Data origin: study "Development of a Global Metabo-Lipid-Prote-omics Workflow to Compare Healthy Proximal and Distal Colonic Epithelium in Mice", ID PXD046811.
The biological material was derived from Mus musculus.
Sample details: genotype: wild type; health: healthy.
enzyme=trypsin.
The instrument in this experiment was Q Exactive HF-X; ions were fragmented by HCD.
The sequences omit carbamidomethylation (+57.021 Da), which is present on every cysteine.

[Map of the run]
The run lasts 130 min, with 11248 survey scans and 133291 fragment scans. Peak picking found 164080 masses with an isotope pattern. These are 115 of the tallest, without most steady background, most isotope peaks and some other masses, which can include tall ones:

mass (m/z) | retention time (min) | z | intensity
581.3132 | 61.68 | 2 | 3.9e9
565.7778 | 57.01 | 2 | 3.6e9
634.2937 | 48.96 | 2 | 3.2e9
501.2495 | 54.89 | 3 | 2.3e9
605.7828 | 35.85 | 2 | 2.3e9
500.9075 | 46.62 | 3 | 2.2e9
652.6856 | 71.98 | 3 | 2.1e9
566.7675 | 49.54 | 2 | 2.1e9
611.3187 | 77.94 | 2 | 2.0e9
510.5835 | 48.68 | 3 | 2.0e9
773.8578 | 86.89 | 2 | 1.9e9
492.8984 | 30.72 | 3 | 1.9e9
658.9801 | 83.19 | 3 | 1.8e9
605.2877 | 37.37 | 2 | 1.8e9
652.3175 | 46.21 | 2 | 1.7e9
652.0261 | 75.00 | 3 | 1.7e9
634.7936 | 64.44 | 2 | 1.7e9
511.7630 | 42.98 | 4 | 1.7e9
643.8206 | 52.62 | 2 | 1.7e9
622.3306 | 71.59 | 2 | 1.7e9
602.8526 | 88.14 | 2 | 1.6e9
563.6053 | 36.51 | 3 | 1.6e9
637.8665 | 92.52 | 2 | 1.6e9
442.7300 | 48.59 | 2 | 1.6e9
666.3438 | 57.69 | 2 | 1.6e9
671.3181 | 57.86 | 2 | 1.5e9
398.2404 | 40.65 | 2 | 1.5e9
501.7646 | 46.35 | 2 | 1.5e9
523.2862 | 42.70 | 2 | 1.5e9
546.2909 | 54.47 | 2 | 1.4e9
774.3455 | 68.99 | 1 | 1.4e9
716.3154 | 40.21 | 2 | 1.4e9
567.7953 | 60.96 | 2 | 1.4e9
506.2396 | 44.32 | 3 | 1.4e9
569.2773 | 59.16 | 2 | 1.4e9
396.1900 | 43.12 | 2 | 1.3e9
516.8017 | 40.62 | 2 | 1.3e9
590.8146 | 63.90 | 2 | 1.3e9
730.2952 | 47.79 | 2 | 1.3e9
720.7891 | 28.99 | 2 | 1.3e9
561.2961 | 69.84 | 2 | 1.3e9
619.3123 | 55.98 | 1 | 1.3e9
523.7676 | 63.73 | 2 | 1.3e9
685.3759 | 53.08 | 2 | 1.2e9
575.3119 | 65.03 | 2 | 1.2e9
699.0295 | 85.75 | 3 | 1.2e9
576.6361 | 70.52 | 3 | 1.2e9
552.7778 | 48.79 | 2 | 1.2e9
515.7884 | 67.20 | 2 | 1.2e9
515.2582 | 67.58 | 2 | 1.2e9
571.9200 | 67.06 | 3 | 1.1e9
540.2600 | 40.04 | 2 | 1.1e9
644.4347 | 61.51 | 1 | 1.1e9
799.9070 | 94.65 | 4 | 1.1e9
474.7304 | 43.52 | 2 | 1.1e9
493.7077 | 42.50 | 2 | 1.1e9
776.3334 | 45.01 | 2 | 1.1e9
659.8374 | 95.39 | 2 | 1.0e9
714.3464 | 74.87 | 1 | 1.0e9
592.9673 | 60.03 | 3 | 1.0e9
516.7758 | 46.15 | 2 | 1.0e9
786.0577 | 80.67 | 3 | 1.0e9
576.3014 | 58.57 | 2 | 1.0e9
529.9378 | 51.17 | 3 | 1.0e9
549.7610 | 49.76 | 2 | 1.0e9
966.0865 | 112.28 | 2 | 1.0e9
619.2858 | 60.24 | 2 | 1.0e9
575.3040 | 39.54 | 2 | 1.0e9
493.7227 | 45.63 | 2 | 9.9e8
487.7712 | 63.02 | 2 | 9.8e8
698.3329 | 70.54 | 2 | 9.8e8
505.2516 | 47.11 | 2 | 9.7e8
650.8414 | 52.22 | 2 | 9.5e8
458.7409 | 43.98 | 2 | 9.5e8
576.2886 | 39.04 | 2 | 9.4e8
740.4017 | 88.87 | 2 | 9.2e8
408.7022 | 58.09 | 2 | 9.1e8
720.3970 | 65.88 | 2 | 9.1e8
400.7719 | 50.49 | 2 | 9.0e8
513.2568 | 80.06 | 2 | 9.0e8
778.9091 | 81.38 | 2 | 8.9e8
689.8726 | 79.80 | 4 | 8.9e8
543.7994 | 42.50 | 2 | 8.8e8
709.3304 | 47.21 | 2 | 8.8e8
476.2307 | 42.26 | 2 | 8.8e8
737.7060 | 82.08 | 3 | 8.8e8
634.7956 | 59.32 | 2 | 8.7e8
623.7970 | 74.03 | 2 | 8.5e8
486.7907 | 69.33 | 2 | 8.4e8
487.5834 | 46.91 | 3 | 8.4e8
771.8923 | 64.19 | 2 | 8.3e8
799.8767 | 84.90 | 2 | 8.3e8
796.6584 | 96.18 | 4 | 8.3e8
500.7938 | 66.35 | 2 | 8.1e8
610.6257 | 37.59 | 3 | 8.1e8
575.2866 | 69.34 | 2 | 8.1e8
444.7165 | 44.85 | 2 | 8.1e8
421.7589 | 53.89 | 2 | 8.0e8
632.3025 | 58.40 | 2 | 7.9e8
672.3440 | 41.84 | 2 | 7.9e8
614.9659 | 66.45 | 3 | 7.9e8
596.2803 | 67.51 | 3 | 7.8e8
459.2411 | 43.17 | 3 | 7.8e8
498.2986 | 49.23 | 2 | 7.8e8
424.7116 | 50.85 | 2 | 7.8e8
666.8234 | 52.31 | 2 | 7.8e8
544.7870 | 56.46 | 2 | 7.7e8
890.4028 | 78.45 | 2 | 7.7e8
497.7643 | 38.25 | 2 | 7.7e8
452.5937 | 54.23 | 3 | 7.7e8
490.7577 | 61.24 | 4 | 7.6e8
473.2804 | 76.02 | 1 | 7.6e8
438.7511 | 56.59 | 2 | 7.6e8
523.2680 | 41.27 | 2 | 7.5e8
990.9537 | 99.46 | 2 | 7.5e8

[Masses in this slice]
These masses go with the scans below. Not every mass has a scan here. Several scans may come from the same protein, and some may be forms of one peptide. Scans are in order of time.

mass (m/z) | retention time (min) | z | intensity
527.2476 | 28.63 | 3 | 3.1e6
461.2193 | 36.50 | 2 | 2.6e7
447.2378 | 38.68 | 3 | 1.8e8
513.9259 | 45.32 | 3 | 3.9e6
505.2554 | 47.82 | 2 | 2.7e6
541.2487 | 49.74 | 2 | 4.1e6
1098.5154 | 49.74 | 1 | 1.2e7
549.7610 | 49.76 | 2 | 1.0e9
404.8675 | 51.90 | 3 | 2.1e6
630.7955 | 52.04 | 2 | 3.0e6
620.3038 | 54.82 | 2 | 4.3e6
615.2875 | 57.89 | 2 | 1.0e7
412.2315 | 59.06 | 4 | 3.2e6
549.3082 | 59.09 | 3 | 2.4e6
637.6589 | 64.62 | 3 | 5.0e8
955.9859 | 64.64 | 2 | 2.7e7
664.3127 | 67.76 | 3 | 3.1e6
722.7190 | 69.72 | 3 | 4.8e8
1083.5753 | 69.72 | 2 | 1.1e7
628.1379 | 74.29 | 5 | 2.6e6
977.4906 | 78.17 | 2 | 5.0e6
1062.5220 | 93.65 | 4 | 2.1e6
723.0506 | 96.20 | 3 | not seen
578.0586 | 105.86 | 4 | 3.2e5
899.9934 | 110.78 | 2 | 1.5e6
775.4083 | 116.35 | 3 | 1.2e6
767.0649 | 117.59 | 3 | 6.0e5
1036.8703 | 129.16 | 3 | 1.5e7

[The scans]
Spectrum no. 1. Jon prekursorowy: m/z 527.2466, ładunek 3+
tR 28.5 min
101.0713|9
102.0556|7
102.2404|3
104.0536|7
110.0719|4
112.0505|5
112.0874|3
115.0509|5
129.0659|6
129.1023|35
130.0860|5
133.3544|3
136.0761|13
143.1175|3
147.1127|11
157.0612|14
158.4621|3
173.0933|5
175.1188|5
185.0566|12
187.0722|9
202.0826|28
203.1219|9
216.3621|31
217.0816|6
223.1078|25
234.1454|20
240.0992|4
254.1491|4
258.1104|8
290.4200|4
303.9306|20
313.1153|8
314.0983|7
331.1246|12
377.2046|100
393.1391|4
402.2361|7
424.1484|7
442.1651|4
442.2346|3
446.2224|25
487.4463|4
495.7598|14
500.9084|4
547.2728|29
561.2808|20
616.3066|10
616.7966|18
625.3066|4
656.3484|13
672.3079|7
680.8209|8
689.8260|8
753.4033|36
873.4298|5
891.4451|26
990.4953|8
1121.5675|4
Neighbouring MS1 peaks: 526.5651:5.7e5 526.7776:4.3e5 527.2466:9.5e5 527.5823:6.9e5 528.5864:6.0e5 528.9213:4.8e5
Labelled peaks:
y1-H2O: 129.1023
y5: 547.2728
b2: 202.0826
y8: 891.4451
y8 2+: 446.2224
y10 2+: 561.2808
y2: 234.1454
y11-NH3 2+: 616.7966
y9 2+: 495.7598
b3: 331.1246
b2-NH3: 185.0566
y1: 147.1127
y11-H2O 2+: 616.3066
immonium Q: 101.0713
int EQ: 258.1104
b3-H2O: 313.1153
y12 2+: 689.8260
y12-H2O 2+: 680.8209
b3-NH3: 314.0983
immonium M: 104.0536
immonium E: 102.0556
int SE: 217.0816
y3-H2O 2+: 173.0933
y1-NH3: 130.0860
y8-H2O: 873.4298
y11 2+: 625.3066
int EQ-H2O: 240.0992
Match: SNEQMVSEKPSESK
P(correct): 99%
Protein: Calpastatin (Cast, P51125)

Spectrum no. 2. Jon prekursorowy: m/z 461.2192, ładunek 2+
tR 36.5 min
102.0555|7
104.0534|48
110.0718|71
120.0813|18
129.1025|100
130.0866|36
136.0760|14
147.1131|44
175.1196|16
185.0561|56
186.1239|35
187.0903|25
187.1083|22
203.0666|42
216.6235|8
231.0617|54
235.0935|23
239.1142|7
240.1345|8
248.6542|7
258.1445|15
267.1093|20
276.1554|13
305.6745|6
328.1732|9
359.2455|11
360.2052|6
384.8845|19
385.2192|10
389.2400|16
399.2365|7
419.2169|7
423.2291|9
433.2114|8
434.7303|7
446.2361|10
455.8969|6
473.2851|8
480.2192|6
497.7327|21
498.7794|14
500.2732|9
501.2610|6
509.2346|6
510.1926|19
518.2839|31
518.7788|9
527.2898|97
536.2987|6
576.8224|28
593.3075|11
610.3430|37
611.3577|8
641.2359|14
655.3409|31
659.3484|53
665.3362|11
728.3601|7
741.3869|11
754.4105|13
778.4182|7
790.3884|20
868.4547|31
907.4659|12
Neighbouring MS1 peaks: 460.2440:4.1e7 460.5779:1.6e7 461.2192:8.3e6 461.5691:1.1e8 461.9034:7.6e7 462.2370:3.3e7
Labelled peaks:
y6: 659.3484
immonium M: 104.0534
a2: 235.0935
y7: 790.3884
y1: 175.1196
y4: 473.2851
immonium E: 102.0555
Match: MMGEQVAR
P(correct): 85%
Close rivals: CGVSELEK, 5%
Protein: Prostaglandin reductase 1 (Ptgr1, Q91YR9)
Apparently also in the isolation window: HEAGDMMGGHAIR/3 at m/z 461.21, with b2 267.1093, b5 510.1926, y6 610.3430, b6 641.2359, y7 741.3869

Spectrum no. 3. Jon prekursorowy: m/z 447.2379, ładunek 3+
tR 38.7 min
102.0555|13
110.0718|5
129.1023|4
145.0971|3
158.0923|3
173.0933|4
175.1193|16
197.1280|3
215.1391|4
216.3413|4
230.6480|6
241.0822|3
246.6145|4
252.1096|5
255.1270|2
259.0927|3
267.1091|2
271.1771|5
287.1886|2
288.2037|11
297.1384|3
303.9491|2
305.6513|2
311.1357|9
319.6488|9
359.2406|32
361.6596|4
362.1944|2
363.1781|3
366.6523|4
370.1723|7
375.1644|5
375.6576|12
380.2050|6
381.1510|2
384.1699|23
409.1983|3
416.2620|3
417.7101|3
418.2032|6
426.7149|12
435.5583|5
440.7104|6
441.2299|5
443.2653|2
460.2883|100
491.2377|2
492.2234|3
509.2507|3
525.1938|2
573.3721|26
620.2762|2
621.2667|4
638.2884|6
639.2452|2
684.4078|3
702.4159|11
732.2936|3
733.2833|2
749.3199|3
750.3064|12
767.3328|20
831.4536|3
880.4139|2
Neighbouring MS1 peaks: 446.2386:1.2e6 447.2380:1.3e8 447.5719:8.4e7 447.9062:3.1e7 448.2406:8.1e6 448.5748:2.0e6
Labelled peaks:
y4: 460.2883
y3: 359.2406
y5: 573.3721
b6 2+: 384.1699
b6: 767.3328
y1: 175.1193
immonium E: 102.0555
b6-NH3: 750.3064
b6-NH3 2+: 375.6576
y2: 288.2037
y6: 702.4159
b5-NH3 2+: 311.1357
b5 2+: 319.6488
b7 2+: 440.7104
y4 2+: 230.6480
b3: 380.2050
b5: 638.2884
immonium H: 110.0718
b6-H2O 2+: 375.1644
parent-H2O 3+: 441.2299
int NH: 252.1096
y2-NH3: 271.1771
b4-NH3 2+: 246.6145
int IT: 215.1391
b5-NH3: 621.2667
int TA: 173.0933
y6-H2O: 684.4078
b3-NH3: 363.1781
int EE-H2O: 241.0822
int TA-CO: 145.0971
b4: 509.2507
b4-NH3: 492.2234
b6-H2O: 749.3199
y7: 831.4536
int EE: 259.0927
int IT-H2O: 197.1280
y1-NH3: 158.0923
b7: 880.4139
b3-H2O: 362.1944
b4 2+: 255.1270
b8 2+: 491.2377
b5-H2O: 620.2762
int NHE: 381.1510
int HEEE: 525.1938
y4-NH3: 443.2653
int HE: 267.1091
y5 2+: 287.1886
Match: KNHEEEITALR
P(correct): 99%
Protein: Keratin, type I cytoskeletal 19 (Krt19, P19001) (or a close relative)

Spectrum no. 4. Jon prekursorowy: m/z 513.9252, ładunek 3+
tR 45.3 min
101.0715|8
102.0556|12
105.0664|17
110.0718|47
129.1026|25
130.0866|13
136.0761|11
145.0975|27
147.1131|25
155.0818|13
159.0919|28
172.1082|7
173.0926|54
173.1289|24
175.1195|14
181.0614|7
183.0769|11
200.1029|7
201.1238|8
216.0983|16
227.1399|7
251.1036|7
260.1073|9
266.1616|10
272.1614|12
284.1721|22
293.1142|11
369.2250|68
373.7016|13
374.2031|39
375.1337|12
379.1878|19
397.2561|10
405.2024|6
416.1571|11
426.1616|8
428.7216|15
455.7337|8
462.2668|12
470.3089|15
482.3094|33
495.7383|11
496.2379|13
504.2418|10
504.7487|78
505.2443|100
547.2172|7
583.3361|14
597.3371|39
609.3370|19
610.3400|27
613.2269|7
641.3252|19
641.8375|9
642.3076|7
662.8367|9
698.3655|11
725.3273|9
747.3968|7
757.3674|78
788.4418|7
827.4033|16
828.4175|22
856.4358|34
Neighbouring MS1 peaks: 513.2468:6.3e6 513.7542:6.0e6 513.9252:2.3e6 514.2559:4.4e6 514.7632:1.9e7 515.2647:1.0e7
Labelled peaks: -
Match: unknown

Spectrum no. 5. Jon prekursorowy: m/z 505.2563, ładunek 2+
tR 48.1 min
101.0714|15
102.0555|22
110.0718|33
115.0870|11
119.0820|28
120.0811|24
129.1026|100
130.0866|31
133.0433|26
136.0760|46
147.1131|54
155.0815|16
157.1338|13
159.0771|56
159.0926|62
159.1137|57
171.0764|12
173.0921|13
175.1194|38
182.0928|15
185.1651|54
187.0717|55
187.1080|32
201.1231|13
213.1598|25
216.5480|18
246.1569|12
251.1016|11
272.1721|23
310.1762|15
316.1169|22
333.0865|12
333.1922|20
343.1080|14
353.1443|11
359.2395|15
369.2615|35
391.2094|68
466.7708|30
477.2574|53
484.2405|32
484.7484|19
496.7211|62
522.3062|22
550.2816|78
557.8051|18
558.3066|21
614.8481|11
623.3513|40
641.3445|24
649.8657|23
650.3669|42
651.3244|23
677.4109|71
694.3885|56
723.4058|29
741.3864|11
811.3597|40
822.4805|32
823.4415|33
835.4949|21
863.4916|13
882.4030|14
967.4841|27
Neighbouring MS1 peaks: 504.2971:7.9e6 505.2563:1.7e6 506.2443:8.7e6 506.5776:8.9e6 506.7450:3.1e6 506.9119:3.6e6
Labelled peaks:
a2: 159.0771
y6: 694.3885
b2: 187.0717
immonium Y: 136.0760
y5: 623.3513
y1: 175.1194
y7: 823.4415
b3: 316.1169
y4: 522.3062
immonium E: 102.0555
y3: 359.2395
y2: 246.1569
Match: DAEATYLAR
P(correct): 90%
Protein: Keratin, type I cytoskeletal 19 (Krt19, P19001) (or a close relative)
Apparently also in the isolation window: RVLPPNWK/2 at m/z 505.30, with y1 147.1131, y2 333.1922, b3 369.2615, y5 641.3445, b6 677.4109, b7 863.4916

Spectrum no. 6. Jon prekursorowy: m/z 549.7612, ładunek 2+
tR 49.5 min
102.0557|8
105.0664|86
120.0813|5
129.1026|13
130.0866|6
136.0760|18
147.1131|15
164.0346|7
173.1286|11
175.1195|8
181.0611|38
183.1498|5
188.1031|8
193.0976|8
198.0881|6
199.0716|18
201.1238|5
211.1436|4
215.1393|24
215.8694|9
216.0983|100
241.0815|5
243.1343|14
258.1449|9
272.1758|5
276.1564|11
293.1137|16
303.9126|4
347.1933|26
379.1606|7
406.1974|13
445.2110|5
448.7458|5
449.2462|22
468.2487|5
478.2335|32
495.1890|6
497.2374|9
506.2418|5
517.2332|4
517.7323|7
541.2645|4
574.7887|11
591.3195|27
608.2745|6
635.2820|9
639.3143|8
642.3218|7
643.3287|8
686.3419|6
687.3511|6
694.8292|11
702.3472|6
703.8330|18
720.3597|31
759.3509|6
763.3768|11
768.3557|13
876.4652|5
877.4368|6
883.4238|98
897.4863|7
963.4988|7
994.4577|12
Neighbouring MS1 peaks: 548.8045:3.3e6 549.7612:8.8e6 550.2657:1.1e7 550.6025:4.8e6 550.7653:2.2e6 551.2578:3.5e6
Labelled peaks:
b2: 216.0983
y7: 883.4238
y4: 478.2335
y6: 720.3597
y5: 591.3195
y3: 347.1933
immonium Y: 136.0760
b2-NH3: 199.0716
int YE: 293.1137
y1: 147.1131
y1-H2O: 129.1026
int YEI: 406.1974
y8-NH3: 994.4577
y2: 276.1564
y2-H2O: 258.1449
y8-H2O 2+: 497.2374
immonium E: 102.0557
a2: 188.1031
b3: 379.1606
y6-H2O: 702.3472
b2-H2O: 198.0881
y1-NH3: 130.0866
int EIMA: 445.2110
y8 2+: 506.2418
Match: SQYEIMAEK
P(correct): 99%
Protein: Keratin, type I cytoskeletal 19 (Krt19, P19001) (or a close relative)
Apparently also in the isolation window: LEEEGQSLKEEMAR/3 at m/z 550.27, with y1 175.1195, b2 243.1343, y5 635.2820, y6 763.3768, y7 876.4652, y8 963.4988

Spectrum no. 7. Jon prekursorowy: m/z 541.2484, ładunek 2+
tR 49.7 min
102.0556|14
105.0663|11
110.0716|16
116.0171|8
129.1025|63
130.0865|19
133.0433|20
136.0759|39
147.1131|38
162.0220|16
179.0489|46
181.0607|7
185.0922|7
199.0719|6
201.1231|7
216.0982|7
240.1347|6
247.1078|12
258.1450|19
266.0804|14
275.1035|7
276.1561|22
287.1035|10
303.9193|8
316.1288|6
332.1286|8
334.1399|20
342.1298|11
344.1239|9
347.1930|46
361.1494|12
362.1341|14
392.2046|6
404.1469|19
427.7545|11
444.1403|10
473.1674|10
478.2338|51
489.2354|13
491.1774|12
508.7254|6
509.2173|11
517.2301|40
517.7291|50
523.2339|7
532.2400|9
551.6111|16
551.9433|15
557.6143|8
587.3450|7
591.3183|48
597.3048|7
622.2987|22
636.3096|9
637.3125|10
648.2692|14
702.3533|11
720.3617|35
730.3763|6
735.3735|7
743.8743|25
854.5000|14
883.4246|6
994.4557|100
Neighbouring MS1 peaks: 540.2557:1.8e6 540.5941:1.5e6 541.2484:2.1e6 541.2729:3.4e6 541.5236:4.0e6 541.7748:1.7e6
Against scan 6, this peptide measures about 17.03 Da lighter. The peaks in common include that scan's y1, y2, y3, y4, y5, y6 and y7. Shifted by that mass: scan 6's b2 to 199.0719, b3 to 362.1341.
Labelled peaks:
y8: 994.4557
y1-H2O: 129.1025
y4: 478.2338
y5: 591.3183
y3: 347.1930
int Q[-17.0265]YEI: 517.2301
immonium Y: 136.0759
y1: 147.1131
y6: 720.3617
y2: 276.1561
a3: 334.1399
y1-NH3: 130.0865
y2-H2O: 258.1450
int Q[-17.0265]YE: 404.1469
b3: 362.1341
immonium E: 102.0556
b4: 491.1774
int Q[-17.0265]Y-CO: 247.1078
y6-H2O: 702.3533
b4-H2O: 473.1674
parent-H2O 2+: 532.2400
b3-H2O: 344.1239
int MAE: 332.1286
int Q[-17.0265]Y: 275.1035
b2-H2O: 181.0607
b2: 199.0719
y7: 883.4246
Match: SQ[-17.0265]YEIMAEK
P(correct): 70%
Protein: Keratin, type I cytoskeletal 19 (Krt19, P19001) (or a close relative), if the peptide is right

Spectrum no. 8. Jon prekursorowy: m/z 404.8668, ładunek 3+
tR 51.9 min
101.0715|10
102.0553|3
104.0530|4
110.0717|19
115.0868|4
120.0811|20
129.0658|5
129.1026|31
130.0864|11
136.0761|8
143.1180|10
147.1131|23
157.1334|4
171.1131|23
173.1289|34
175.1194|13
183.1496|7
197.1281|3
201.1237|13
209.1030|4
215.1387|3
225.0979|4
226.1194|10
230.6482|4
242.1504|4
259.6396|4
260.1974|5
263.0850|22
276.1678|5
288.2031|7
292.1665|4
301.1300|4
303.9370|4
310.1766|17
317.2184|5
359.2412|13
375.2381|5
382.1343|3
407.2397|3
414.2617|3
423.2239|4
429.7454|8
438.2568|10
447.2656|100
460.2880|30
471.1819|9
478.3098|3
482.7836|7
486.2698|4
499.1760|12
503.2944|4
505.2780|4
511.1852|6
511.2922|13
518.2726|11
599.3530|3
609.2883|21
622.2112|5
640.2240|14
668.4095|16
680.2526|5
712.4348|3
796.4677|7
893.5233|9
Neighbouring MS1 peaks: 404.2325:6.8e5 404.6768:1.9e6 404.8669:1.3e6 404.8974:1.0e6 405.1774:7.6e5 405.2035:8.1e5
Against scan 3, the neutral mass is about 127.11 Da lighter. Shared peaks include scan 3's y1, y2, y3, y4 and y4 2+. Moved by the same mass: scan 3's b4 to 382.1343 (b3 here), b5 to 511.1852 (b4 here), b6 to 640.2240 (b5 here).
Labelled peaks:
y4: 460.2880
immonium H: 110.0717
b5: 640.2240
y1: 175.1194
y3: 359.2412
y2: 288.2031
b4: 511.1852
b5-H2O: 622.2112
y4 2+: 230.6482
a2: 225.0979
b3: 382.1343
immonium E: 102.0553
Match: N[+0.9840]HEEEITALR
P(correct): 98%
Protein: Keratin, type I cytoskeletal 19 (Krt19, P19001) (or a close relative)

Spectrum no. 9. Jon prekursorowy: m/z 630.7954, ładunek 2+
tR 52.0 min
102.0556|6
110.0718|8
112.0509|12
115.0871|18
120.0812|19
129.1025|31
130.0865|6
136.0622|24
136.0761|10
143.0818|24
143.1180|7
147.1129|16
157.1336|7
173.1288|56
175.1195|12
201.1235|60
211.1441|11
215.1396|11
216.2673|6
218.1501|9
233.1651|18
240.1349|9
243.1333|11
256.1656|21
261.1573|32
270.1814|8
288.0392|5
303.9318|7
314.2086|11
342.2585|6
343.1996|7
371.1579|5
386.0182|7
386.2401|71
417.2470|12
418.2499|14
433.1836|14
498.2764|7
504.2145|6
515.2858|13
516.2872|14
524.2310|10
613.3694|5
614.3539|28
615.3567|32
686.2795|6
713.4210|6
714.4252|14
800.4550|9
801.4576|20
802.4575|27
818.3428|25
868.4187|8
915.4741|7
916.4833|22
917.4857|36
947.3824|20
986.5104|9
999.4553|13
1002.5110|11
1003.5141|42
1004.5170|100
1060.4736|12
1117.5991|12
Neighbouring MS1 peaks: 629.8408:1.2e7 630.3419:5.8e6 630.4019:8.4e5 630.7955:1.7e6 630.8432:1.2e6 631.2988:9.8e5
Labelled peaks:
b2: 201.1235
a2: 173.1288
y7: 818.3428
y8: 947.3824
y3: 433.1836
y9: 1060.4736
b3: 314.2086
immonium Y: 136.0761
immonium H: 110.0718
y4: 504.2145
immonium E: 102.0556
Match: SLLEGQEAHYN
P(correct): 99%
Protein: Keratin, type I cytoskeletal 19 (Krt19, P19001) (or a close relative)

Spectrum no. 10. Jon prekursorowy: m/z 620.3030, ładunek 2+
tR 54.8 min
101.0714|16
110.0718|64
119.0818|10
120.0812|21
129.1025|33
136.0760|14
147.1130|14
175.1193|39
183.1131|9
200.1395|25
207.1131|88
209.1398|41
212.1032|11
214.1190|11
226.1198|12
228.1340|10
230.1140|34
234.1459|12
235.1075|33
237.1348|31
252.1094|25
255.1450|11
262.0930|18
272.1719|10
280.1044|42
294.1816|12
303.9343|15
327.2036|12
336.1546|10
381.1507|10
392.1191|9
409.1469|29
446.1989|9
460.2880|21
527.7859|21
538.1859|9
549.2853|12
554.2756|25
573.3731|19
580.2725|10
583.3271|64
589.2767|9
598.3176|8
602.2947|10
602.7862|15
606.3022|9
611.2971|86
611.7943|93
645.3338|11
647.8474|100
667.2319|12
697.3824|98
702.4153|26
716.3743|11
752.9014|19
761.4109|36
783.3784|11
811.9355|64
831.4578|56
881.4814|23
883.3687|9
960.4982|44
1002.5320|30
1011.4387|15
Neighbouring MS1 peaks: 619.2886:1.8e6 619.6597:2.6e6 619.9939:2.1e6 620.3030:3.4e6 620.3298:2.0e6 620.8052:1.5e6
Compared with scan 8, this peptide measures about 27.01 Da heavier. The peaks in common include scan 8's y1 and y4. Shifted by that mass: scan 8's b3 to 409.1469, b4 to 538.1859, b5 to 667.2319.
Labelled peaks:
parent-NH3 2+: 611.7943
parent-H2O 2+: 611.2971
immonium H: 110.0718
y7: 831.4578
y8: 960.4982
b2: 280.1044
y1: 175.1193
b3: 409.1469
y6: 702.4153
a2: 252.1094
y4: 460.2880
y5: 573.3731
b2-H2O: 262.0930
y9 2+: 549.2853
b5: 667.2319
a3: 381.1507
b4: 538.1859
b3-NH3: 392.1191
Match: [+27.9949]-NHEEEITALR
P(correct): 85%
Protein: Keratin, type I cytoskeletal 19 (Krt19, P19001) (or a close relative)

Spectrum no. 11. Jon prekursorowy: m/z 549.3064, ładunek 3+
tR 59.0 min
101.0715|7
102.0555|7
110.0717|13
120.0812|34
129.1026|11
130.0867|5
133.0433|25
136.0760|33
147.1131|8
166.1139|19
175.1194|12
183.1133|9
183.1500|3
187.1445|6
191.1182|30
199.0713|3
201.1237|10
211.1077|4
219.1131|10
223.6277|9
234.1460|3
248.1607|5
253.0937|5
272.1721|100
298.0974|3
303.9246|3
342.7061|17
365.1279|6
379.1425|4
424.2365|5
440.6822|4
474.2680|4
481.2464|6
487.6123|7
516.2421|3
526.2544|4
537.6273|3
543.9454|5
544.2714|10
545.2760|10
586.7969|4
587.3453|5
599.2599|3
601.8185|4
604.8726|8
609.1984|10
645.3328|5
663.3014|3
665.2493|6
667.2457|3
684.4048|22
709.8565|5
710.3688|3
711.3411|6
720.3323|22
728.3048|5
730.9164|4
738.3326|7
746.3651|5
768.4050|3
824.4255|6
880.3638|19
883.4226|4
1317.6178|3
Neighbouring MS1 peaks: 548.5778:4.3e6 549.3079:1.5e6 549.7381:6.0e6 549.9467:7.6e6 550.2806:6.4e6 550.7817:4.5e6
Labelled peaks:
immonium H: 110.0717
y1-H2O: 129.1026
y11 2+: 604.8726
y1: 147.1131
immonium Q: 101.0715
y13 3+: 487.6123
y2: 248.1607
y1-NH3: 130.0867
b11 2+: 586.7969
y13 2+: 730.9164
Match: GQHDPDRPIGVLLTK
P(correct): 90%
Protein: Tight junction protein 2 (Tjp2, Q9Z0U1)
Apparently also in the isolation window: AFCGFEDPR/2 at m/z 549.74, with y1 175.1194, b2 219.1131, y2 272.1721, b3 379.1425, y4 516.2421, y6 720.3323, y7 880.3638

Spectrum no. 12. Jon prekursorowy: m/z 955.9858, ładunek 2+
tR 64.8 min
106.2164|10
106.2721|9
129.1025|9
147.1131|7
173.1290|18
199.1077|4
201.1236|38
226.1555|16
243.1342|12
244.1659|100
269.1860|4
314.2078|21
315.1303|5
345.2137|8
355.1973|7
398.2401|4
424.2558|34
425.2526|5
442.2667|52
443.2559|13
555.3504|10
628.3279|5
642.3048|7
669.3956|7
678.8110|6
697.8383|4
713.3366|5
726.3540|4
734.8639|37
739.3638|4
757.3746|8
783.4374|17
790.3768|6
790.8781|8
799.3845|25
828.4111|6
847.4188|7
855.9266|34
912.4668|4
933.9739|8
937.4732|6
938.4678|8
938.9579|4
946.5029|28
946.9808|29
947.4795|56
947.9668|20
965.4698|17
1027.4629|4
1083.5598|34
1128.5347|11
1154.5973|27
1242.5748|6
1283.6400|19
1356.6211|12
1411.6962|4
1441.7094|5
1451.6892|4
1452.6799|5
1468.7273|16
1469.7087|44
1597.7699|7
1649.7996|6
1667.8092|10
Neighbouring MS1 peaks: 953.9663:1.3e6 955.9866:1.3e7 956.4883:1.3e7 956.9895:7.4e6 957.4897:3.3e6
Compared with scan 9, the neutral mass is about 650.38 Da heavier. The peaks in common include scan 9's b2 and b3. Shifted by that mass: that scan's y3 to 1083.5598 (y9 here), y4 to 1154.5973 (y10 here), y7 to 1468.7273 (y13 here), y8 to 1597.7699 (y14 here).
Labelled peaks:
y2: 244.1659
parent-NH3 2+: 947.4795
y4: 442.2667
b13: 1469.7087
b2: 201.1236
y13 2+: 734.8639
y15 2+: 855.9266
y9: 1083.5598
y4-H2O: 424.2558
parent-H2O 2+: 946.9808
y8: 946.5029
y10: 1154.5973
y14 2+: 799.3845
b3: 314.2078
y11: 1283.6400
a2: 173.1290
b9: 965.4698
y7: 783.4374
y2-H2O: 226.1555
y13: 1468.7273
b12: 1356.6211
int LE: 243.1342
b10: 1128.5347
y5: 555.3504
b15: 1667.8092
y1-H2O: 129.1025
b7: 757.3746
y3: 345.2137
y14-NH3 2+: 790.8781
y14: 1597.7699
y1: 147.1131
y15-NH3 2+: 847.4188
y6: 669.3956
b8: 828.4111
y14-H2O 2+: 790.3768
b15-H2O: 1649.7996
a9: 937.4732
b11: 1242.5748
b12 2+: 678.8110
b6: 628.3279
int EGQ: 315.1303
a13: 1441.7094
b13-NH3: 1452.6799
b13-H2O: 1451.6892
int PT: 199.1077
y12-NH3 2+: 697.8383
y12: 1411.6962
y16 2+: 912.4668
b13-H2O 2+: 726.3540
b7-H2O: 739.3638
Match: SLLEGQEAHYNNLPTPK
P(correct): 99%
Protein: Keratin, type I cytoskeletal 19 (Krt19, P19001) (or a close relative)

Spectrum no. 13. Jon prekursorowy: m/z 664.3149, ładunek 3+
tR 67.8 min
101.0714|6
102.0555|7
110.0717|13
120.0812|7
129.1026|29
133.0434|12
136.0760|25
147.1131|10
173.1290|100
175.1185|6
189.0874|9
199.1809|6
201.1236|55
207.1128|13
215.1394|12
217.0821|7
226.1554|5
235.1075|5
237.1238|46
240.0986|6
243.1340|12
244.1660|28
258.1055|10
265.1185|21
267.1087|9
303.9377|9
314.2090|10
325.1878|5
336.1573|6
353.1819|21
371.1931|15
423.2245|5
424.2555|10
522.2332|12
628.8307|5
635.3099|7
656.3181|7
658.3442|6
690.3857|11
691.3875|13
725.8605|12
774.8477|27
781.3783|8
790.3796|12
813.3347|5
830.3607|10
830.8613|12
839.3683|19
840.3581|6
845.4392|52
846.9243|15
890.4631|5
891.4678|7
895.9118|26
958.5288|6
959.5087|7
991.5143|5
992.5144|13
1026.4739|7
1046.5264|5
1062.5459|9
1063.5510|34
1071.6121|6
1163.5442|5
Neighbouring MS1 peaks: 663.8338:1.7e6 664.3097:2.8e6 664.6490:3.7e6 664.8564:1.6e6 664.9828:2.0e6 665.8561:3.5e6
Relative to scan 12, the neutral mass is about 79.97 Da heavier. Recurring here: scan 12's b2, b3, y1 and y2. Moved by the same mass, divided by the ion's charge: scan 12's y4 to 522.2332, y8 to 1026.4739, y13 2+ to 774.8477, y14 2+ to 839.3683, y15 2+ to 895.9118.
Labelled peaks:
a2: 173.1290
b2: 201.1236
y1-H2O: 129.1026
y2: 244.1660
y13 2+: 774.8477
y15 2+: 895.9118
immonium Y: 136.0760
y14 2+: 839.3683
y15-H3PO4 2+: 846.9243
immonium H: 110.0717
y13-H3PO4 2+: 725.8605
y14-H3PO4 2+: 790.3796
int LE: 243.1340
y14-NH3 2+: 830.8613
y4: 522.2332
int LE-CO: 215.1394
y14-H2O 2+: 830.3607
y4-H3PO4: 424.2555
b3: 314.2090
y1: 147.1131
y8: 1026.4739
immonium E: 102.0555
immonium Q: 101.0714
int NLP: 325.1878
y2-H2O: 226.1554
Match: SLLEGQEAHYNNLPT[+79.9663]PK
P(correct): 95%
Protein: Keratin, type I cytoskeletal 19 (Krt19, P19001) (or a close relative)

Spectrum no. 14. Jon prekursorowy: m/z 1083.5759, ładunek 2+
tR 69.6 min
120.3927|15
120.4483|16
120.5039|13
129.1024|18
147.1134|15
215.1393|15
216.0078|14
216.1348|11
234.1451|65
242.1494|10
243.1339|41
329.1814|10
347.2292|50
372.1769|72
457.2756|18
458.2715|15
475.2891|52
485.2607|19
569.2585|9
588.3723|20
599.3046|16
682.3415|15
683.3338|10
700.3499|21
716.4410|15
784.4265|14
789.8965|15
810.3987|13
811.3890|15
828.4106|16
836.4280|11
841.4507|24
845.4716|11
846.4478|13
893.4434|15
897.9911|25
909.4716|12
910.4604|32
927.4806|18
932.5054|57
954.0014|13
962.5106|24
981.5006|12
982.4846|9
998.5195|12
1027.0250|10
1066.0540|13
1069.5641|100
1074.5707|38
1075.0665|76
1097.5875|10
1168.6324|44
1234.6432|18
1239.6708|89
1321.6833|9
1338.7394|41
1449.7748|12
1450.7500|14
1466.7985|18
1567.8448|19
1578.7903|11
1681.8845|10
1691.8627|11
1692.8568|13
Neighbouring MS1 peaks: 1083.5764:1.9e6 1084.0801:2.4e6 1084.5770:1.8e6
Labelled peaks:
y9: 1069.5641
y11: 1239.6708
parent-NH3 2+: 1075.0665
b3: 372.1769
y2: 234.1451
y8: 932.5054
y4: 475.2891
y3: 347.2292
y10: 1168.6324
b2: 243.1339
y12: 1338.7394
parent-H2O 2+: 1074.5707
b16 2+: 910.4604
y16 2+: 897.9911
y17 2+: 962.5106
y15 2+: 841.4507
b6: 700.3499
y5: 588.3723
b4: 485.2607
y14: 1567.8448
b8: 927.4806
y4-H2O: 457.2756
y13: 1466.7985
y1-H2O: 129.1024
b11: 1234.6432
b5: 599.3046
b7: 828.4106
y1: 147.1134
a2: 215.1393
b14 2+: 789.8965
b6-H2O: 682.3415
b7-NH3: 811.3890
y14 2+: 784.4265
b7-H2O: 810.3987
y17-NH3 2+: 954.0014
b15 13C: 1692.8568
b8-H2O: 909.4716
y13-NH3: 1449.7748
b9: 998.5195
b14: 1578.7903
y7: 845.4716
b15: 1691.8627
y2-H2O: 216.1348
b10: 1097.5875
int QI: 242.1494
y15: 1681.8845
y18 2+: 1027.0250
int LNT: 329.1814
b12: 1321.6833
Match: IEELNTQVAVHSEQIQISK
P(correct): 99%
Protein: Keratin, type I cytoskeletal 19 (Krt19, P19001) (or a close relative)

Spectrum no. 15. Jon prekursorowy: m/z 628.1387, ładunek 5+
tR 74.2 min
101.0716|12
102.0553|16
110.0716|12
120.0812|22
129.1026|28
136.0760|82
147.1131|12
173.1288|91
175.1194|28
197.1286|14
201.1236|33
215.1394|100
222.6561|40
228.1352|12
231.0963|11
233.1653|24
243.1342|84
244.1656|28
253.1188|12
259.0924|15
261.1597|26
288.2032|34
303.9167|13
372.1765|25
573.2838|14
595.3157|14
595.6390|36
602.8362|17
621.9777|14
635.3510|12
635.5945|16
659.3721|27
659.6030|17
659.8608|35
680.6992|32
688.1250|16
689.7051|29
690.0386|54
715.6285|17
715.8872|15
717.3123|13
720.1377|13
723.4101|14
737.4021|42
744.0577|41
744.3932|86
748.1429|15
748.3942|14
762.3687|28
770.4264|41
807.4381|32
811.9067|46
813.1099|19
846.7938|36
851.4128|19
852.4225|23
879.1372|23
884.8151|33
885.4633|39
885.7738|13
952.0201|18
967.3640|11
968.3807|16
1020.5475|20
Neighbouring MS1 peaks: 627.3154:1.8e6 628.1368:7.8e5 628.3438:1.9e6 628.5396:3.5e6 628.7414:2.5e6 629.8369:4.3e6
Labelled peaks:
a2: 215.1394
b2: 243.1342
y19 3+: 737.4021
y20 3+: 770.4264
y3 2+: 222.6561
y22 3+: 846.7938
y23 3+: 884.8151
y17 3+: 680.6992
y1: 175.1194
y11 2+: 659.3721
b3: 372.1765
y17 2+: 1020.5475
y21 3+: 813.1099
y16 2+: 952.0201
y10 2+: 602.8362
immonium E: 102.0553
y12 2+: 723.4101
immonium Q: 101.0716
immonium H: 110.0716
Match: IEELNTQVAVHSEQIQISKTEVTDLRR
P(correct): 99%
Protein: Keratin, type I cytoskeletal 19 (Krt19, P19001) (or a close relative)

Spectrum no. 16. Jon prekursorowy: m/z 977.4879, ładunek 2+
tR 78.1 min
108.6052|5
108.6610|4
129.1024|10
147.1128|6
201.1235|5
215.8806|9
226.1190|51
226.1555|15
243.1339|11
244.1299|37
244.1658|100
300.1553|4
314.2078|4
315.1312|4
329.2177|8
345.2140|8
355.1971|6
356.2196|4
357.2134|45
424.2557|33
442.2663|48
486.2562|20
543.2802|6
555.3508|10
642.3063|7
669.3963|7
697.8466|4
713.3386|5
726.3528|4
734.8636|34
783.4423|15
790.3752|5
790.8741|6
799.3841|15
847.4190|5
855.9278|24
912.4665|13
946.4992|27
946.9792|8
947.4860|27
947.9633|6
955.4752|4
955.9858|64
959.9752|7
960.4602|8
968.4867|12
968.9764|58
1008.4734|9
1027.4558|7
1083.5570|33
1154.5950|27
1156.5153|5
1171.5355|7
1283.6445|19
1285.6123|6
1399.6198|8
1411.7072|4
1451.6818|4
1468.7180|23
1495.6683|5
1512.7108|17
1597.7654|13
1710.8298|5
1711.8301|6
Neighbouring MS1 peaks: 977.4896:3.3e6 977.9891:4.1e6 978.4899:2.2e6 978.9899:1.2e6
Relative to scan 12, this peptide measures about 43.00 Da heavier. The peaks in common include scan 12's y11, y12, y13, y13 2+, y14, y14 2+, y15 2+ and y16 2+. Moved by the same mass: scan 12's b2 to 244.1299, b3 to 357.2134, b9 to 1008.4734, b10 to 1171.5355, b12 to 1399.6198.
Labelled peaks:
y2: 244.1658
parent-NH3 2+: 968.9764
b2-H2O: 226.1190
y4: 442.2663
b3: 357.2134
b2: 244.1299
y13 2+: 734.8636
y9: 1083.5570
y4-H2O: 424.2557
y8: 946.4992
y10: 1154.5950
y15 2+: 855.9278
y13: 1468.7180
b4: 486.2562
y11: 1283.6445
b13: 1512.7108
y14 2+: 799.3841
y2-H2O: 226.1555
y7: 783.4423
y14: 1597.7654
y16 2+: 912.4665
parent-H2O 2+: 968.4867
int LE: 243.1339
y5: 555.3508
y1-H2O: 129.1024
b9: 1008.4734
a3: 329.2177
b12: 1399.6198
y3: 345.2140
y6: 669.3963
b10: 1171.5355
y1: 147.1128
y14-NH3 2+: 790.8741
b5: 543.2802
y14-H2O 2+: 790.3752
y15-NH3 2+: 847.4190
int LLE: 356.2196
y12: 1411.7072
int LEG: 300.1553
int EGQ: 315.1312
y13-NH3: 1451.6818
y13-NH3 2+: 726.3528
Match: [+43.0058]-SLLEGQEAHYNNLPTPK
P(correct): 90%
Protein: Keratin, type I cytoskeletal 19 (Krt19, P19001) (or a close relative)

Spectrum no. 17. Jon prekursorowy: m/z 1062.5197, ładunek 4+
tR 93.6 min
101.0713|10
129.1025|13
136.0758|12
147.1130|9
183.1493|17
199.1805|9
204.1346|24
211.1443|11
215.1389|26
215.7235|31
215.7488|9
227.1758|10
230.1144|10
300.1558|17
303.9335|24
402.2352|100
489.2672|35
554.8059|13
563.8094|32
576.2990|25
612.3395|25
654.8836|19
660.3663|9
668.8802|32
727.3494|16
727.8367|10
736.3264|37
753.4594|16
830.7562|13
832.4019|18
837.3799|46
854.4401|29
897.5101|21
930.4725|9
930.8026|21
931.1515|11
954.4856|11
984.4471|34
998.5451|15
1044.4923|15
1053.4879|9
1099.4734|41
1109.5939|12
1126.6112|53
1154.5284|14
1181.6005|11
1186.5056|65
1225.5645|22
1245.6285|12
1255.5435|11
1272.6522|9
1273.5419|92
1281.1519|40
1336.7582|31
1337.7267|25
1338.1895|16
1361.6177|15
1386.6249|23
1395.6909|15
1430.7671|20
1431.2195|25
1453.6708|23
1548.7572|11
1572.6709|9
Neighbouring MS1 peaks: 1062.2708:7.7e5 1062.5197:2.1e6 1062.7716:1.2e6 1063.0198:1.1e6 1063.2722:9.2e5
Labelled peaks:
y4: 402.2352
y12: 1273.5419
y11: 1186.5056
b10: 1126.6112
y8: 837.3799
y10: 1099.4734
b24 2+: 1281.1519
y7: 736.3264
y5: 489.2672
y9: 984.4471
b12 2+: 668.8802
b10 2+: 563.8094
b12: 1336.7582
b24 3+: 854.4401
int IT: 215.1389
b11 2+: 612.3395
y6: 576.2990
y2: 204.1346
y13: 1386.6249
b8: 897.5101
b26 3+ 13C: 930.8026
int EGI: 300.1558
int PL-CO: 183.1493
b9: 998.5451
b10-H2O 2+: 554.8059
b23 3+: 830.7562
y1-H2O: 129.1025
b23 2+: 1245.6285
b10-NH3: 1109.5939
int PL: 211.1443
b22 2+: 1181.6005
int TQ: 230.1144
immonium Q: 101.0713
b2: 227.1758
a2: 199.1805
b26 3+: 930.4725
b12-NH3 2+: 660.3663
y1: 147.1130
Match: LLEKNEGITQPLPDSPKPMGTDQAIDALSSDFTCSSPTGK with an M+1 precursor
P(correct): 85%
Protein: Calpastatin (Cast, P51125)

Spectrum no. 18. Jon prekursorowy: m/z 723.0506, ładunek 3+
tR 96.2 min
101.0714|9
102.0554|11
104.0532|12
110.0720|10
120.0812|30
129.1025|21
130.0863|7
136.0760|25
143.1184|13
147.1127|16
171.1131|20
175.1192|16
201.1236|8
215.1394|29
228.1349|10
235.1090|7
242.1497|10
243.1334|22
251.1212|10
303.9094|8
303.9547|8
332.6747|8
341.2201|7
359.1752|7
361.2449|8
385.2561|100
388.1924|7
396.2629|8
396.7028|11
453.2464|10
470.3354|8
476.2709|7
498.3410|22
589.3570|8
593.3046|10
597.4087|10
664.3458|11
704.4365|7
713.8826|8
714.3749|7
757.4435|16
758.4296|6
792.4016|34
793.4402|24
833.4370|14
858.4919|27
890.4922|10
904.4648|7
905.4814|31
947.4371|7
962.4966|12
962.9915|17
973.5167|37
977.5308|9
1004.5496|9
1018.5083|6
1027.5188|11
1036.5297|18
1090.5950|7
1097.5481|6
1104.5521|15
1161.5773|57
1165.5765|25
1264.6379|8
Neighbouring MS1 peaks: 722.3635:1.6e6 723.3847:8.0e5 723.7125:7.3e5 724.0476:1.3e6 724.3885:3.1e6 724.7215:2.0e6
Labelled peaks:
a2: 215.1394
b2: 243.1334
y1-H2O: 129.1025
y17 2+: 962.9915
y1: 147.1127
y18 2+: 1027.5188
immonium E: 102.0554
immonium H: 110.0720
immonium Q: 101.0714
y5: 589.3570
y4: 476.2709
y1-NH3: 130.0863
y18-H2O 2+: 1018.5083
Match: IEELNTQVAVHSEQIQ[+0.9840]ISK
P(correct): 30%
Protein: Keratin, type I cytoskeletal 19 (Krt19, P19001) (or a close relative), if the peptide is right

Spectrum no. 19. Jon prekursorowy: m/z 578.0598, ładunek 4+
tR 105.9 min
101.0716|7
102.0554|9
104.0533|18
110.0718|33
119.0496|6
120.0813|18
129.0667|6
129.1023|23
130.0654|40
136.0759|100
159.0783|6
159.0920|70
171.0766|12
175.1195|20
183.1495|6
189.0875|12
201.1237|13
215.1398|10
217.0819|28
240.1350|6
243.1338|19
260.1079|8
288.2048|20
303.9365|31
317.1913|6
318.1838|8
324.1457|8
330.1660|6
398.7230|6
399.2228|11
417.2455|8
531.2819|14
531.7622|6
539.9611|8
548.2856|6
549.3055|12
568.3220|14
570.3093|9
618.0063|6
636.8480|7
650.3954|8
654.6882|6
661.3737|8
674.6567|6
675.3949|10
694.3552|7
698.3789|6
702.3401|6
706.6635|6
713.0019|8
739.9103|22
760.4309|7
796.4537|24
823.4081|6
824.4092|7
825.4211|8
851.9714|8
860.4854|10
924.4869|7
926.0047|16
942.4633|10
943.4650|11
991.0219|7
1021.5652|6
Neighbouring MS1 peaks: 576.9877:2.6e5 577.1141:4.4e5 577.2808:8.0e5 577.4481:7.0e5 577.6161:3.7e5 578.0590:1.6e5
Labelled peaks: -
Match: unassigned

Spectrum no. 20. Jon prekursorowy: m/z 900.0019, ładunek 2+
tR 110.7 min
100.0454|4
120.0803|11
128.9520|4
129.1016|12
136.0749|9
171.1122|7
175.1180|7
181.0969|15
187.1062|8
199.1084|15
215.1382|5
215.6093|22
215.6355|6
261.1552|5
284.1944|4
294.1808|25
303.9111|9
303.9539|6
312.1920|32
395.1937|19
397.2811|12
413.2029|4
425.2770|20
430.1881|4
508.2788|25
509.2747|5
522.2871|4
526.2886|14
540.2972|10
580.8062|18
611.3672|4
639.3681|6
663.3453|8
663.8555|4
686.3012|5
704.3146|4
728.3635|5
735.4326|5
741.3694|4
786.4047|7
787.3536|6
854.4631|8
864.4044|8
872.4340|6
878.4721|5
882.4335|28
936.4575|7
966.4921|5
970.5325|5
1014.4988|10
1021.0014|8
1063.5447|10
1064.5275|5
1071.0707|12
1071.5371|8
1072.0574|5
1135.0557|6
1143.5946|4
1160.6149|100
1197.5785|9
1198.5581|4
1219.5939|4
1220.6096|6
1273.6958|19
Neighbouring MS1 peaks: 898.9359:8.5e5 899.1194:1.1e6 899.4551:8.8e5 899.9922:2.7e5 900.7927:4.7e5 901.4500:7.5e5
Labelled peaks:
y11: 1160.6149
int PTI: 312.1920
b5-H2O: 508.2788
int PTI-H2O: 294.1808
int PTIL: 425.2770
y12: 1273.6958
b4-H2O: 395.1937
y11 2+: 580.8062
b5: 526.2886
y1-H2O: 129.1016
immonium F: 120.0803
y10: 1063.5447
a2: 187.1062
b6: 639.3681
y9: 966.4921
b4: 413.2029
y11-NH3: 1143.5946
Match: DVPTILPPGFTIGAICK
P(correct): 90%
Protein: Porphobilinogen deaminase (Hmbs, P22907)

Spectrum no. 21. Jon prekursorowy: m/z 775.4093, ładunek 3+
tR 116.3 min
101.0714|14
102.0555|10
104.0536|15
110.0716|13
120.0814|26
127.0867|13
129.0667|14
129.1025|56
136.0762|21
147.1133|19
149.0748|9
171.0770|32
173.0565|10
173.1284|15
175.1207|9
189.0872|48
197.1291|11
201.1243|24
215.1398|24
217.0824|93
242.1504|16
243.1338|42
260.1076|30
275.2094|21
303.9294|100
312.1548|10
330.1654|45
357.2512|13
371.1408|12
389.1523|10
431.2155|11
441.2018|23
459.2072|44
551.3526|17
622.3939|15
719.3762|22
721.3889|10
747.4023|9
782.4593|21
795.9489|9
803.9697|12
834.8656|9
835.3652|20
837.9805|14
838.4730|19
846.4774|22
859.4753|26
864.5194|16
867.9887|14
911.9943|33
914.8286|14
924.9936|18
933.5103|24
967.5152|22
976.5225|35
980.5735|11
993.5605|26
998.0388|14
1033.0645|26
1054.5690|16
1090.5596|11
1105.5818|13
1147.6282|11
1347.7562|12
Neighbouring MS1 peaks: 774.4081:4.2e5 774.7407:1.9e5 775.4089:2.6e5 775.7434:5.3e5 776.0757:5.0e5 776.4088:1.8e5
Labelled peaks:
b2: 217.0824
y1-H2O: 129.1025
a2: 189.0872
b3: 330.1654
b4: 459.2072
int LE: 243.1338
y8-NH3: 976.5225
int MQ: 260.1076
y8: 993.5605
y14-NH3 2+: 859.4753
y15 2+: 933.5103
int SL: 201.1243
int LE-CO: 215.1398
b4-H2O: 441.2018
immonium Y: 136.0762
y2: 275.2094
y1: 147.1133
y15-NH3 2+: 924.9936
y4: 551.3526
int QI: 242.1504
y17 2+: 1054.5690
y7: 864.5194
int SL-CO: 173.1284
y5: 622.3939
immonium M: 104.0536
y16 2+: 998.0388
immonium Q: 101.0714
y14 2+: 867.9887
y13 2+: 803.9697
y11-NH3: 1347.7562
int EMQ-H2O: 371.1408
y9-NH3: 1147.6282
a4: 431.2155
immonium E: 102.0555
b3-H2O: 312.1548
int EMQ: 389.1523
y12 2+: 747.4023
Match: TDLEMQIESLK[+43.0058]EELAYLKK
P(correct): 75%
Protein: Keratin, type I cytoskeletal 19 (Krt19, P19001) (or a close relative), if the peptide is right

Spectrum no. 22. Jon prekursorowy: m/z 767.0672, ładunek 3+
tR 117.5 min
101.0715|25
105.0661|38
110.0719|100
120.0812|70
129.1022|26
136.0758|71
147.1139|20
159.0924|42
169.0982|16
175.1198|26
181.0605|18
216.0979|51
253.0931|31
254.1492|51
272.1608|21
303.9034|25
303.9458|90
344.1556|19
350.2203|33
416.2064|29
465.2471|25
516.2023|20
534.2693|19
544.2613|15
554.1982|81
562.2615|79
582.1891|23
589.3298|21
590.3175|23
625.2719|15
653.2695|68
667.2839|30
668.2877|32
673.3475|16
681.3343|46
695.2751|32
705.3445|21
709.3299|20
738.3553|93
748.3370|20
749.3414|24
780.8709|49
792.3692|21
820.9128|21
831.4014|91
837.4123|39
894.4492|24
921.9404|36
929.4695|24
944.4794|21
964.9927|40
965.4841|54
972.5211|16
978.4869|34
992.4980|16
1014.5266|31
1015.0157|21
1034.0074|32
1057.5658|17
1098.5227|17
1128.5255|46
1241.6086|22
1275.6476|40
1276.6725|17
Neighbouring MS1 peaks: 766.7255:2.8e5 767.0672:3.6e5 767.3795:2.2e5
Labelled peaks:
immonium H: 110.0719
b3-H2O: 254.1492
y15 2+: 780.8709
immonium W: 159.0924
y19 2+: 964.9927
y16 2+: 837.4123
y20 2+: 1014.5266
y1-H2O: 129.1022
y18 2+: 929.4695
y6: 590.3175
y8: 792.3692
y7: 705.3445
b3: 272.1608
y1: 147.1139
y10: 992.4980
Match: GTIVAALLGWTSHSISDGN[+0.9840]GLTK
P(correct): 75%
Protein: Prostaglandin reductase 1 (Ptgr1, Q91YR9), if the peptide is right

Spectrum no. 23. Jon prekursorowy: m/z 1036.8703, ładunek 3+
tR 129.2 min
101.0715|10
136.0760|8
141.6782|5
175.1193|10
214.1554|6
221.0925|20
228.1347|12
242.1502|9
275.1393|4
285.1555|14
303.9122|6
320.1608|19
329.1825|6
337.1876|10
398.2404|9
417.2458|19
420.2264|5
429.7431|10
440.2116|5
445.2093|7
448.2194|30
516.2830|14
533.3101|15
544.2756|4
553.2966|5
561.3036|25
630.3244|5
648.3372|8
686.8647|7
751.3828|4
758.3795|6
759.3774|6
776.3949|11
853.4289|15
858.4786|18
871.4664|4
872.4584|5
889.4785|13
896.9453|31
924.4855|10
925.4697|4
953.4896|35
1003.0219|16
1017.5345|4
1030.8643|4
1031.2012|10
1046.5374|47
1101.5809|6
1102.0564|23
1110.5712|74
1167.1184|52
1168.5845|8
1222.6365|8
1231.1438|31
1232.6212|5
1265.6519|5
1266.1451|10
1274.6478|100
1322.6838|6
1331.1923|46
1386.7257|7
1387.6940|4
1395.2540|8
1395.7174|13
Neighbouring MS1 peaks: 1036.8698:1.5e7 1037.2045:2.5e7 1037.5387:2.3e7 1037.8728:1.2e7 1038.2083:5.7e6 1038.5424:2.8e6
Labelled peaks:
y23 2+: 1274.6478
y20 2+: 1110.5712
y21 2+: 1167.1184
y19 2+: 1046.5374
y24 2+: 1331.1923
y17 2+: 953.4896
y22 2+: 1231.1438
y16 2+: 896.9453
b4: 448.2194
b5: 561.3036
y20-NH3 2+: 1102.0564
b2: 221.0925
b3: 320.1608
y3: 417.2458
y7: 858.4786
y18 2+: 1003.0219
a5: 533.3101
y15 2+: 853.4289
int GVQ: 285.1555
b8: 889.4785
int VQ: 228.1347
b7: 776.3949
y7 2+: 429.7431
y1: 175.1193
parent-NH3 3+: 1031.2012
y23-NH3 2+: 1266.1451
immonium Q: 101.0715
int GVQL: 398.2404
int QL: 242.1502
y22-NH3 2+: 1222.6365
b6: 648.3372
immonium Y: 136.0760
y12 2+: 686.8647
b13-NH3: 1386.7257
int QLS: 329.1825
int QL-CO: 214.1554
b7-H2O: 758.3795
y24-NH3 2+: 1322.6838
y23-H2O 2+: 1265.6519
b6-H2O: 630.3244
a4: 420.2264
b8-NH3: 872.4584
b8-H2O: 871.4664
b9: 1017.5345
b5-NH3: 544.2756
y13 2+: 751.3828
parent-H2O 3+: 1030.8643
Match: YGVQLSQIQSVISGFEAQLSDVRADIER
P(correct): 98%
Protein: Keratin, type I cytoskeletal 19 (Krt19, P19001) (or a close relative)

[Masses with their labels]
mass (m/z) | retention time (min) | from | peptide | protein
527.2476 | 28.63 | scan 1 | SNEQMVSEKPSESK | Cast
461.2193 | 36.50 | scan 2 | MMGEQVAR | Ptgr1
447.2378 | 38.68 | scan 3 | KNHEEEITALR | Krt19 (or a close relative)
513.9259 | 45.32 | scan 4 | unknown | -
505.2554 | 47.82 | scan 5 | DAEATYLAR | Krt19 (or a close relative)
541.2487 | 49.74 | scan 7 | SQ[-17.0265]YEIMAEK (uncertain) | Krt19 (or a close relative), if the peptide is right
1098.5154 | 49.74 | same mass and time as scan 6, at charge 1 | SQYEIMAEK | Krt19 (or a close relative)
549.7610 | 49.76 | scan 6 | SQYEIMAEK | Krt19 (or a close relative)
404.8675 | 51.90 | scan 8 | N[+0.9840]HEEEITALR | Krt19 (or a close relative)
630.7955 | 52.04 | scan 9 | SLLEGQEAHYN | Krt19 (or a close relative)
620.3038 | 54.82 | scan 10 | [+27.9949]-NHEEEITALR | Krt19 (or a close relative)
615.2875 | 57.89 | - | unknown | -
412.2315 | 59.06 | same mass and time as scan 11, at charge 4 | GQHDPDRPIGVLLTK | Tjp2
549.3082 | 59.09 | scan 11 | GQHDPDRPIGVLLTK | Tjp2
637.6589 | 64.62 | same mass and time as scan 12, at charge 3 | SLLEGQEAHYNNLPTPK | Krt19 (or a close relative)
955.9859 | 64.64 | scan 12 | SLLEGQEAHYNNLPTPK | Krt19 (or a close relative)
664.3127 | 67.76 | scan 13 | SLLEGQEAHYNNLPT[+79.9663]PK | Krt19 (or a close relative)
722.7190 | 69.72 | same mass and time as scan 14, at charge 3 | IEELNTQVAVHSEQIQISK | Krt19 (or a close relative)
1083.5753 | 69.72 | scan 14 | IEELNTQVAVHSEQIQISK | Krt19 (or a close relative)
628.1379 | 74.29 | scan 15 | IEELNTQVAVHSEQIQISKTEVTDLRR | Krt19 (or a close relative)
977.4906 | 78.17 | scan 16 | [+43.0058]-SLLEGQEAHYNNLPTPK | Krt19 (or a close relative)
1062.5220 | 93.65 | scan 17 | LLEKNEGITQPLPDSPKPMGTDQAIDALSSDFTCSSPTGK with an M+1 precursor | Cast
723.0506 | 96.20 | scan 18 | IEELNTQVAVHSEQIQ[+0.9840]ISK (only a guess) | Krt19 (or a close relative), if the peptide is right
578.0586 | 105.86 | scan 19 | unknown | -
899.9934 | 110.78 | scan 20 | DVPTILPPGFTIGAICK | Hmbs
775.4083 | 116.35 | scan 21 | TDLEMQIESLK[+43.0058]EELAYLKK (uncertain) | Krt19 (or a close relative), if the peptide is right
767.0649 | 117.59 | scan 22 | GTIVAALLGWTSHSISDGN[+0.9840]GLTK (uncertain) | Ptgr1, if the peptide is right
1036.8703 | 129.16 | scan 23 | YGVQLSQIQSVISGFEAQLSDVRADIER | Krt19 (or a close relative)

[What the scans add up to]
- Scans 1 and 17: 2 peptides of Calpastatin (Cast, P51125). These scans cover residues 165-178 and 289-328 of its 788 residues.
- Scans 3, 5, 6, 8, 9, 10, 12, 13, 14, 15, 16 and 23: 9 peptides of Keratin, type I cytoskeletal 19 (Krt19, P19001). These scans cover residues 219-229, 257-265, 269-304, 334-361 and 385-401 of its 403 residues. Scans 7, 18 and 21 may belong here too.